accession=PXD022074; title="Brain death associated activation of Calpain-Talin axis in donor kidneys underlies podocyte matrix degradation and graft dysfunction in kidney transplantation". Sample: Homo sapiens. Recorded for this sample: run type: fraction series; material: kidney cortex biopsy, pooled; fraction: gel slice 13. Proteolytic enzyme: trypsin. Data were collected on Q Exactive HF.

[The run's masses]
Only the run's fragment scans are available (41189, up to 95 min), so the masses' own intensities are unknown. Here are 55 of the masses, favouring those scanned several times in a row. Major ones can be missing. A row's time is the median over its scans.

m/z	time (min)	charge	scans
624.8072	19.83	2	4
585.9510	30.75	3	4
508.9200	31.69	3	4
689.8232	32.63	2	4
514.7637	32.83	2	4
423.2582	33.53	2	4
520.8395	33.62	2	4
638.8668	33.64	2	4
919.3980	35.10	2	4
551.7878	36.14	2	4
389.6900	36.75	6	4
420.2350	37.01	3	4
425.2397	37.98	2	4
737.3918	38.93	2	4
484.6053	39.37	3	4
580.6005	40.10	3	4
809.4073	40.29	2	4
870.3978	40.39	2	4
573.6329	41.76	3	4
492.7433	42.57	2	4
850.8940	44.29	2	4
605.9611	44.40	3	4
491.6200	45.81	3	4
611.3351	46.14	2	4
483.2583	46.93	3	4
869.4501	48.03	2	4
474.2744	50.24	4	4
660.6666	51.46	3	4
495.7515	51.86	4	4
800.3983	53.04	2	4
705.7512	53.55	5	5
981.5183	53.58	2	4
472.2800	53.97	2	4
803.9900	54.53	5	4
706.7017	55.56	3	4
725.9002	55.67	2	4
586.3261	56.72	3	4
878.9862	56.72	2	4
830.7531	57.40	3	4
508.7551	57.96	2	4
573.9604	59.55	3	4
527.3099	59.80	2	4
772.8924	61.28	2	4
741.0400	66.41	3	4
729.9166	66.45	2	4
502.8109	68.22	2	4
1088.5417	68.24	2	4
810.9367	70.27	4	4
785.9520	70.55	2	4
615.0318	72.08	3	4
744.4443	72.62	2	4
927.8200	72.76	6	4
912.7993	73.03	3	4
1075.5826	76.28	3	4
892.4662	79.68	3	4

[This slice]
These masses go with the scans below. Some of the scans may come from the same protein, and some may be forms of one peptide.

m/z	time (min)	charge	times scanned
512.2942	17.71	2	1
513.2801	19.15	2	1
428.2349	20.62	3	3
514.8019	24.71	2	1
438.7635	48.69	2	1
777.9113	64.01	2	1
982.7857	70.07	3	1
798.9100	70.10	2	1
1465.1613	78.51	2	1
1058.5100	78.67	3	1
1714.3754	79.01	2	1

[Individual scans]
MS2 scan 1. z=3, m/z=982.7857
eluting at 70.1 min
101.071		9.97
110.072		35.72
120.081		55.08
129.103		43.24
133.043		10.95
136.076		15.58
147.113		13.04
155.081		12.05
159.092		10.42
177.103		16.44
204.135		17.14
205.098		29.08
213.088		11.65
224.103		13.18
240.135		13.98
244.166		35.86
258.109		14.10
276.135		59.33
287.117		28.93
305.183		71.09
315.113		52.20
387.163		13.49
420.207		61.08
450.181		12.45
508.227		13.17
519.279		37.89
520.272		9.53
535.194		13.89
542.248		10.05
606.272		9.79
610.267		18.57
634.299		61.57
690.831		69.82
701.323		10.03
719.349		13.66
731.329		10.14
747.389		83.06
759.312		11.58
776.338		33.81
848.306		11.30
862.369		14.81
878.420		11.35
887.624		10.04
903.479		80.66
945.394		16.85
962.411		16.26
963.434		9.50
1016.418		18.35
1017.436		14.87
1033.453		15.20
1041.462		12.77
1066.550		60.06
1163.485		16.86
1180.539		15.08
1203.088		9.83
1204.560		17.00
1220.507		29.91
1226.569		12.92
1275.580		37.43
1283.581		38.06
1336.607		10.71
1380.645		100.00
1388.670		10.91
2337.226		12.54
Candidate: QESFFHWAFGVTEPGC[Carbamidomethyl]YGVIDVDTGK, high, 99%
From: Xaa-Pro dipeptidase (PEPD, P12955)
Annotation:
- a(1), 101.071
- H immonium, 110.072
- F immonium, 120.081
- y(1)-H2O, 129.103
- C(cam) immonium, 133.043
- Y immonium, 136.076
- y(1), 147.113
- PG internal, 155.081
- W immonium, 159.092
- FG-CO internal, 177.103
- y(2), 204.135
- FG internal, 205.098
- b(2), 258.109
- AFG internal, 276.135
- y(3), 305.183
- PGC[Carbamidomethyl] internal, 315.113
- y(4), 420.207
- b(8)-H2O^2, 508.227
- y(5), 519.279
- PGC[Carbamidomethyl]YG internal, 535.194
- FHWA internal, 542.248
- b(10)-H2O^2, 610.267
- y(6), 634.299
- y(13)^2, 690.831
- y(7), 747.389
- b(6)-NH3, 759.312
- b(6), 776.338
- y(9), 903.479
- b(7)-NH3, 945.394
- b(7), 962.411
- b(8)-NH3, 1016.418
- b(8), 1033.453
- y(10), 1066.550
- b(9)-NH3, 1163.485
- b(9), 1180.539
- b(10)-NH3, 1220.507
- y(11), 1226.569
- y(12), 1283.581
- b(11), 1336.607
- y(13), 1380.645

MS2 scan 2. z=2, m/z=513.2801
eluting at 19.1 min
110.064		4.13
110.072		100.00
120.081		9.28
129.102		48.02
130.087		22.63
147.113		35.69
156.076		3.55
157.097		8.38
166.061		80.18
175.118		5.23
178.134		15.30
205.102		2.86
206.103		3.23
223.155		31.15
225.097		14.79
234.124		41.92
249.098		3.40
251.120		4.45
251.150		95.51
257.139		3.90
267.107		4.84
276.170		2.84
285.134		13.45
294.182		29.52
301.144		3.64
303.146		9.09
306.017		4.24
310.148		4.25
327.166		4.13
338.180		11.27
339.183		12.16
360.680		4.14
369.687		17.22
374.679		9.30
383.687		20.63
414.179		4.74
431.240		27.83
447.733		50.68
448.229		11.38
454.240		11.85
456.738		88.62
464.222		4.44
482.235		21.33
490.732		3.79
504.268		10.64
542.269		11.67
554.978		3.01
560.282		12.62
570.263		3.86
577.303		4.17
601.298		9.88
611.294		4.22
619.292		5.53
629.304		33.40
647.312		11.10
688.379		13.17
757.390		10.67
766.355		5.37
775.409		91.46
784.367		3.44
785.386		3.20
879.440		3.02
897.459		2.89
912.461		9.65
Candidate: IHSKEHFK, high, 99%
From: Xaa-Pro dipeptidase (PEPD, P12955)
Annotation:
- H immonium, 110.072
- F immonium, 120.081
- y(1)-H2O, 129.102
- y(1)-NH3, 130.087
- y(1), 147.113
- a(2), 223.155
- HS internal, 225.097
- EH-H2O internal, 249.098
- b(2), 251.150
- HF-CO internal, 257.139
- EH internal, 267.107
- y(2)-H2O, 276.170
- HF internal, 285.134
- y(2), 294.182
- b(3), 338.180
- EHF internal, 414.179
- y(3), 431.240
- y(7)-H2O^2, 447.733
- y(7)-NH3^2, 448.229
- y(7)^2, 456.738
- HSKE internal, 482.235
- y(4)-H2O, 542.269
- y(4), 560.282
- b(5)-H2O, 577.303
- y(5), 688.379
- y(6), 775.409
- b(7), 879.440
- y(7), 912.461

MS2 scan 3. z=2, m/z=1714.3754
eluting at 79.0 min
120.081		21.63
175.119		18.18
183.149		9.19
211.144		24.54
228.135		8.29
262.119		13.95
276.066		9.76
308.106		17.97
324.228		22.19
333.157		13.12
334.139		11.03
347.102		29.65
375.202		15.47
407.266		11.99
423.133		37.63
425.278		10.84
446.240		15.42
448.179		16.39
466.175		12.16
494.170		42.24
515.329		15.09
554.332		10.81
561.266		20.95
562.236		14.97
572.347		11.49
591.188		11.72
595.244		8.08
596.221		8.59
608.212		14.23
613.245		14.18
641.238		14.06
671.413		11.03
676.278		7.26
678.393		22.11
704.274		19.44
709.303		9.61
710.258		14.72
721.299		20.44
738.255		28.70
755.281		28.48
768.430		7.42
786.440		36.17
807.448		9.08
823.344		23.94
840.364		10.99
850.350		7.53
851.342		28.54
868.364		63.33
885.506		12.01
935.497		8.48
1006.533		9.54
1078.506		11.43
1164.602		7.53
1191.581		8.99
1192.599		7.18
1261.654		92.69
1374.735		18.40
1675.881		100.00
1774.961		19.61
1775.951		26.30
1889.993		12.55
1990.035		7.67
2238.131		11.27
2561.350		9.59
Candidate: FC[Carbamidomethyl]DAFNIPLITFVDVPGFLPGTAQEYGGIIR, high, 99%
From: Propionyl-CoA carboxylase beta chain, mitochondrial (PCCB, P05166)
Annotation:
- F immonium, 120.081
- y(1), 175.119
- IP-CO internal, 183.149
- IP internal, 211.144
- NI internal, 228.135
- FN internal, 262.119
- C[Carbamidomethyl]D internal, 276.066
- b(2), 308.106
- IPL internal, 324.228
- AFN internal, 333.157
- DAF internal, 334.139
- C[Carbamidomethyl]DA internal, 347.102
- FNI internal, 375.202
- b(3), 423.133
- PLIT internal, 425.278
- AFNI internal, 446.240
- DAFN internal, 448.179
- a(4), 466.175
- b(4), 494.170
- y(5), 515.329
- PLITF internal, 572.347
- a(5), 613.245
- b(5), 641.238
- PLITFV internal, 671.413
- y(6), 678.393
- b(6)-NH3, 738.255
- b(6), 755.281
- b(7)-H2O, 850.350
- b(7)-NH3, 851.342
- b(7), 868.364
- y(8), 935.497
- y(9), 1006.533
- b(9), 1078.506
- y(11), 1164.602
- b(10), 1191.581
- y(12), 1261.654
- y(13), 1374.735
- y(16), 1675.881
- y(17), 1774.961
- y(17) 13C, 1775.951

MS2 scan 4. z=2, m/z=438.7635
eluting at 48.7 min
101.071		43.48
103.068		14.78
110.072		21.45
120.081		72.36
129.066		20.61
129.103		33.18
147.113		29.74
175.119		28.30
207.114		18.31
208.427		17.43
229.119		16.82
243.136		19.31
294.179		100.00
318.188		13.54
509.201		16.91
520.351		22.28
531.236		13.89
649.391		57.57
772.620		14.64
Candidate: GAVEIIFK, fairly high, 90%
From: Propionyl-CoA carboxylase beta chain, mitochondrial (PCCB, P05166)
Annotation:
- a(2), 101.071
- F immonium, 120.081
- b(2), 129.066
- y(1)-H2O, 129.103
- y(1), 147.113
- VE internal, 229.119
- EI internal, 243.136
- y(2), 294.179
- y(4), 520.351
- y(5), 649.391

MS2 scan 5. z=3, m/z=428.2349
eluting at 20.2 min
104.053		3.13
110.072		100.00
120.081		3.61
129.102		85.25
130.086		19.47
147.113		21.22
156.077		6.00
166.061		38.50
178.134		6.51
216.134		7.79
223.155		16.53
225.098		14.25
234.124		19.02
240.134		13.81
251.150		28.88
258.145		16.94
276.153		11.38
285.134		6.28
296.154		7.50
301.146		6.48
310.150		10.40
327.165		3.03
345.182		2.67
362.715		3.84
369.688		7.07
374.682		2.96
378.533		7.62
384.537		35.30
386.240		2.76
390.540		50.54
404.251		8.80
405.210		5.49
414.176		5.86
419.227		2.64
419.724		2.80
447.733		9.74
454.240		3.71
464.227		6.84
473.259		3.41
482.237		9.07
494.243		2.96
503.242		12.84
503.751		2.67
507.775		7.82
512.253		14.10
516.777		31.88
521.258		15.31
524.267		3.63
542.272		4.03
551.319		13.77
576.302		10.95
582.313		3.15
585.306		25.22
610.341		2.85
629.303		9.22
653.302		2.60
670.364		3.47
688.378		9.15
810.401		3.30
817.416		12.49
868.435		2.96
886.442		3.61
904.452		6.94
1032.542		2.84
Compared with scan 2, this peptide measures about 257.14 Da heavier. The peaks in common include that scan's b(2) and y(1). Moved by the same mass, divided by the ion's charge: that scan's y(2) to 551.319 (y(4) here), y(3) to 688.378 (y(5) here), y(4) to 817.416 (y(6) here), y(6) to 1032.542 (y(8) here), y(7)^2 to 585.306 (y(9)^2 here).
Candidate: IHSKEHFKEK, high, 99%
From: Xaa-Pro dipeptidase (PEPD, P12955)
Annotation:
- H immonium, 110.072
- F immonium, 120.081
- y(1)-H2O, 129.102
- y(1)-NH3, 130.086
- y(1), 147.113
- SK internal, 216.134
- a(2), 223.155
- HS internal, 225.098
- b(2), 251.150
- y(2)-H2O, 258.145
- y(2), 276.153
- HF internal, 285.134
- y(3)-H2O, 386.240
- y(9)^3, 390.540
- y(3), 404.251
- FKE internal, 405.210
- EHF internal, 414.176
- y(7)^2, 473.259
- HSKE internal, 482.237
- y(8)-H2O^2, 507.775
- y(8)^2, 516.777
- KEHF internal, 542.272
- y(4), 551.319
- y(9)-H2O^2, 576.302
- y(9)^2, 585.306
- y(5)-H2O, 670.364
- y(5), 688.378
- y(6), 817.416
- y(8), 1032.542

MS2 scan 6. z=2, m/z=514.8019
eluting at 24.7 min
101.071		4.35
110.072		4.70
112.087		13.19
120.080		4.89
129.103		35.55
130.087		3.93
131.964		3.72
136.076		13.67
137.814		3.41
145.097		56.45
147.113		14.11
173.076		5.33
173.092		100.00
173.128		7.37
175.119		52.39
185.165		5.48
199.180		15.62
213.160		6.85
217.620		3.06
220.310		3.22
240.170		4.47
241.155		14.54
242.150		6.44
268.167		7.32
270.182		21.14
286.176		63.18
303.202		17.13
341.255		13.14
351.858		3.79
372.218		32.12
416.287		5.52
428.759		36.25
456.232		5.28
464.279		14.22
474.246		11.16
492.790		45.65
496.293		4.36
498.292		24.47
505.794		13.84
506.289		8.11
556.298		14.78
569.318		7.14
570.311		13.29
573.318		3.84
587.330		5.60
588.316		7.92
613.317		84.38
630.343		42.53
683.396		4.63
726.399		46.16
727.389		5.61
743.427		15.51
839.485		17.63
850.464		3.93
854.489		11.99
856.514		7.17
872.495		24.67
Candidate: TALLGGGQRR, high, 99%
From: Propionyl-CoA carboxylase beta chain, mitochondrial (PCCB, P05166)
Annotation:
- Q immonium, 101.071
- R-NH3 immonium, 112.087
- a(2), 145.097
- b(2), 173.092
- y(1), 175.119
- b(3)-H2O, 268.167
- b(3), 286.176
- y(7)^2, 372.218
- y(8)^2, 428.759
- y(9)^2, 464.279
- y(4)-H2O, 498.292
- precursor-H2O^2, 505.794
- precursor-NH3^2, 506.289
- y(5)-NH3, 556.298
- y(5), 573.318
- y(6)-NH3, 613.317
- y(6), 630.343
- y(7)-NH3, 726.399
- y(7), 743.427
- y(8)-NH3, 839.485
- b(9), 854.489
- y(8), 856.514

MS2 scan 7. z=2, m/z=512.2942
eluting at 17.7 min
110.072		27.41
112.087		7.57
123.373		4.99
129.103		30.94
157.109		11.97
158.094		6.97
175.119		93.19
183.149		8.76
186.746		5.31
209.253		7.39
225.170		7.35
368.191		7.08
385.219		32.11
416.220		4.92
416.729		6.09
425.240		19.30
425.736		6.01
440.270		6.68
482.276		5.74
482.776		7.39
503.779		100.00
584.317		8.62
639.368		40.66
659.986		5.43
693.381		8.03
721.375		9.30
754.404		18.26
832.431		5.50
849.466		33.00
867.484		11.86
Candidate: RIDAQHKR, high, 99%
From: Propionyl-CoA carboxylase beta chain, mitochondrial (PCCB, P05166)
Annotation:
- H immonium, 110.072
- R-NH3 immonium, 112.087
- y(1)-H2O, 157.109
- y(1)-NH3, 158.094
- y(1), 175.119
- b(3)-NH3, 368.191
- b(3), 385.219
- b(7)-NH3^2, 416.729
- b(7)^2, 425.240
- y(7)-NH3^2, 425.736
- y(3), 440.270
- precursor-NH3^2, 503.779
- b(5), 584.317
- y(5), 639.368
- a(6), 693.381
- b(6), 721.375
- y(6), 754.404
- b(7)-NH3, 832.431
- b(7), 849.466
- y(7), 867.484

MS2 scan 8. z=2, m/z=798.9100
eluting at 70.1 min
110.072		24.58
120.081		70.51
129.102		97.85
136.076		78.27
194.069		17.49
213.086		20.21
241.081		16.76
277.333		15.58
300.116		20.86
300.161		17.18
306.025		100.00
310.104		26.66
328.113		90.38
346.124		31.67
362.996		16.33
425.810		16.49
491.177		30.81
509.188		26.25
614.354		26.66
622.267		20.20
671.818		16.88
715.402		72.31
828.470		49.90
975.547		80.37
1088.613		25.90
Candidate: [Acetyl]-DTSYLFITGPDVVK, low, 40%
From: Propionyl-CoA carboxylase beta chain, mitochondrial (PCCB, P05166), if the peptide is right
Annotation:
- F immonium, 120.081
- y(1)-H2O, 129.102
- Y immonium, 136.076
- PD internal, 213.086
- b(2)-H2O, 241.081
- b(3)-H2O, 328.113
- b(3), 346.124
- b(4)-H2O, 491.177
- b(4), 509.188
- y(6), 614.354
- b(5), 622.267
- y(7), 715.402
- y(8), 828.470
- y(9), 975.547

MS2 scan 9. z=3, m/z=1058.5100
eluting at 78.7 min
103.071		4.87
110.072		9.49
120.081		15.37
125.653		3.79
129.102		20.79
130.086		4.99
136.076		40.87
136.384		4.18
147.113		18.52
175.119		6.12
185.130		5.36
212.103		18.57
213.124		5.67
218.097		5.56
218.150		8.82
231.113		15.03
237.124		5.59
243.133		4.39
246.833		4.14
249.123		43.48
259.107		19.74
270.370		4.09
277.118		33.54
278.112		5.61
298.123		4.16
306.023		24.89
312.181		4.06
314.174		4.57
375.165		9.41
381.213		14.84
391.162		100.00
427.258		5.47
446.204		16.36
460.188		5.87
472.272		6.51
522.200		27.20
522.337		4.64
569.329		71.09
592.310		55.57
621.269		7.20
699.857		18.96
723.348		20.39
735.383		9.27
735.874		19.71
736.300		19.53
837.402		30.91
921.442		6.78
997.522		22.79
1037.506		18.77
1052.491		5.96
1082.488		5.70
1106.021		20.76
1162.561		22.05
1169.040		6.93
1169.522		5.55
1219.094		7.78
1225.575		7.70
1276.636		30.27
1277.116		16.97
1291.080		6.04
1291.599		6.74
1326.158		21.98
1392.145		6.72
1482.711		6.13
Candidate: [Carbamyl]-AYNMVDIIHSVVDEREFFEIMPNYAK, low, 55%
From: Propionyl-CoA carboxylase beta chain, mitochondrial (PCCB, P05166), if the peptide is right
Annotation:
- H immonium, 110.072
- F immonium, 120.081
- y(1)-H2O, 129.102
- y(1)-NH3, 130.086
- Y immonium, 136.076
- y(1), 147.113
- y(2), 218.150
- b(2), 278.112
- PNY internal, 375.165
- y(3), 381.213
- PNYA internal, 446.204
- NMVD internal, 460.188
- y(5), 592.310
- y(6), 723.348
- y(13)^2, 837.402
- y(17)^2, 1037.506
- precursor-H2O^3, 1052.491
- b(9)-H2O, 1082.488
- y(18)^2, 1106.021
- y(19)^2, 1162.561
- b(19)^2, 1169.522
- y(20)^2, 1219.094
- y(21)^2, 1276.636
- b(21)^2, 1291.599
- y(22)^2, 1326.158
- b(13)-H2O, 1482.711

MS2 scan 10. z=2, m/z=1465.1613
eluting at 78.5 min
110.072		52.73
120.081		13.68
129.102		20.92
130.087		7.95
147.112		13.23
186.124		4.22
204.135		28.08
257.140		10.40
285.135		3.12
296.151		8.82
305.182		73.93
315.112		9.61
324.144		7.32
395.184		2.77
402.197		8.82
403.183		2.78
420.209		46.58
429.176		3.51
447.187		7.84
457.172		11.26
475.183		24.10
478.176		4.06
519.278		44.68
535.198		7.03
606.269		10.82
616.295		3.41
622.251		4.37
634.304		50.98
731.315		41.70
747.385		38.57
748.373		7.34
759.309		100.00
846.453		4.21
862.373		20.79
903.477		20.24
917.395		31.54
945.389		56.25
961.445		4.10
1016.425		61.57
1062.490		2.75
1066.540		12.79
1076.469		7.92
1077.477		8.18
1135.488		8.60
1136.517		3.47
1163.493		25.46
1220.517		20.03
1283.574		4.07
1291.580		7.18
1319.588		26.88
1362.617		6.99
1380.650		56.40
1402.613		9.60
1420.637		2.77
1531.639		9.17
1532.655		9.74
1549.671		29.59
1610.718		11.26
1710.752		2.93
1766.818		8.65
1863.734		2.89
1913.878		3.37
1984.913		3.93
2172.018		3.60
Compared with scan 1, this peptide measures about 17.03 Da lighter. Shared peaks include that scan's y(3), y(4), y(5), y(6), y(7), y(9), y(10) and y(13). Shifted by that mass: scan 1's b(6) to 759.309, b(7) to 945.389, b(8) to 1016.425, b(9) to 1163.493, b(11) to 1319.588.
Candidate: [Gln->pyro-Glu]-QESFFHWAFGVTEPGC[Carbamidomethyl]YGVIDVDTGK, high, 99%
From: Xaa-Pro dipeptidase (PEPD, P12955)
Annotation:
- H immonium, 110.072
- F immonium, 120.081
- y(1)-H2O, 129.102
- y(1)-NH3, 130.087
- y(1), 147.112
- y(2)-H2O, 186.124
- y(2), 204.135
- FH-CO internal, 257.140
- FH internal, 285.135
- HW-CO internal, 296.151
- y(3), 305.182
- PGC[Carbamidomethyl] internal, 315.112
- HW internal, 324.144
- HWA internal, 395.184
- y(4)-H2O, 402.197
- y(4)-NH3, 403.183
- y(4), 420.209
- a(4), 447.187
- b(4)-H2O, 457.172
- b(4), 475.183
- PGC[Carbamidomethyl]Y internal, 478.176
- y(5), 519.278
- PGC[Carbamidomethyl]YG internal, 535.198
- y(6)-H2O, 616.295
- b(5), 622.251
- y(6), 634.304
- a(6), 731.315
- y(7), 747.385
- b(6), 759.309
- y(8), 846.453
- y(9), 903.477
- a(7), 917.395
- b(7), 945.389
- b(8), 1016.425
- y(10), 1066.540
- b(9), 1163.493
- b(10), 1220.517
- a(11), 1291.580
- b(11), 1319.588
- y(13), 1380.650
- b(12)-H2O, 1402.613
- b(12), 1420.637
- b(13)-NH3, 1532.655
- b(13), 1549.671
- y(15), 1610.718
- y(17), 1766.818
- y(18), 1913.878
- y(19), 1984.913

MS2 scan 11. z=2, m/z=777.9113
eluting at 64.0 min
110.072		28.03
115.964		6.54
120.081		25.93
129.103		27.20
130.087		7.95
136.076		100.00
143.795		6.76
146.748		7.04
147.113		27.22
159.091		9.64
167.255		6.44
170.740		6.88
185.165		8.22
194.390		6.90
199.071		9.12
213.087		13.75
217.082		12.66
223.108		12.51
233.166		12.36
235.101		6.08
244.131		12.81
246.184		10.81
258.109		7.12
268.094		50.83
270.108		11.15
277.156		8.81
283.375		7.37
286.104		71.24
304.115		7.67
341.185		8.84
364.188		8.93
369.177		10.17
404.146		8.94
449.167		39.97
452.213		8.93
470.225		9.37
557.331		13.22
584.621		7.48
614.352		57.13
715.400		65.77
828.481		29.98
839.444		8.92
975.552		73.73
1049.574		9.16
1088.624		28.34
Candidate: DTSYLFITGPDVVK, fairly high, 90%
From: Propionyl-CoA carboxylase beta chain, mitochondrial (PCCB, P05166)
Annotation:
- F immonium, 120.081
- y(1)-H2O, 129.103
- y(1)-NH3, 130.087
- Y immonium, 136.076
- y(1), 147.113
- b(2)-H2O, 199.071
- PD internal, 213.087
- b(2), 217.082
- y(2), 246.184
- GPD internal, 270.108
- YL internal, 277.156
- b(3)-H2O, 286.104
- b(3), 304.115
- SYL internal, 364.188
- GPDV internal, 369.177
- b(4)-H2O, 449.167
- y(5), 557.331
- y(6), 614.352
- y(7), 715.400
- y(8), 828.481
- y(9), 975.552

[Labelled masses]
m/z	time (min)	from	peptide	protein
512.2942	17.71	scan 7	RIDAQHKR	PCCB
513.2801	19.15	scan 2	IHSKEHFK	PEPD
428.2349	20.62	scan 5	IHSKEHFKEK	PEPD
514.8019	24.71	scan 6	TALLGGGQRR	PCCB
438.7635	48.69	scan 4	GAVEIIFK	PCCB
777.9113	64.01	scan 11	DTSYLFITGPDVVK	PCCB
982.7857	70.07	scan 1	QESFFHWAFGVTEPGC[Carbamidomethyl]YGVIDVDTGK	PEPD
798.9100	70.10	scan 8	[Acetyl]-DTSYLFITGPDVVK (only a guess)	PCCB, if the peptide is right
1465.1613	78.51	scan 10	[Gln->pyro-Glu]-QESFFHWAFGVTEPGC[Carbamidomethyl]YGVIDVDTGK	PEPD
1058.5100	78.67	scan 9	[Carbamyl]-AYNMVDIIHSVVDEREFFEIMPNYAK (uncertain)	PCCB, if the peptide is right
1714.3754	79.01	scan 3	FC[Carbamidomethyl]DAFNIPLITFVDVPGFLPGTAQEYGGIIR	PCCB

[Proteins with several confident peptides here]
- Scans 1, 2, 5 and 10: 3 peptides of Xaa-Pro dipeptidase (PEPD, P12955). These scans cover residues 67-92 and 111-120 of its 493 residues.
- Scans 3, 4, 6, 7 and 11: 5 peptides of Propionyl-CoA carboxylase beta chain, mitochondrial (PCCB, P05166). These scans cover residues 45-61, 219-232, 380-410 and 467-474 of its 539 residues. Scans 8 and 9 may belong here too.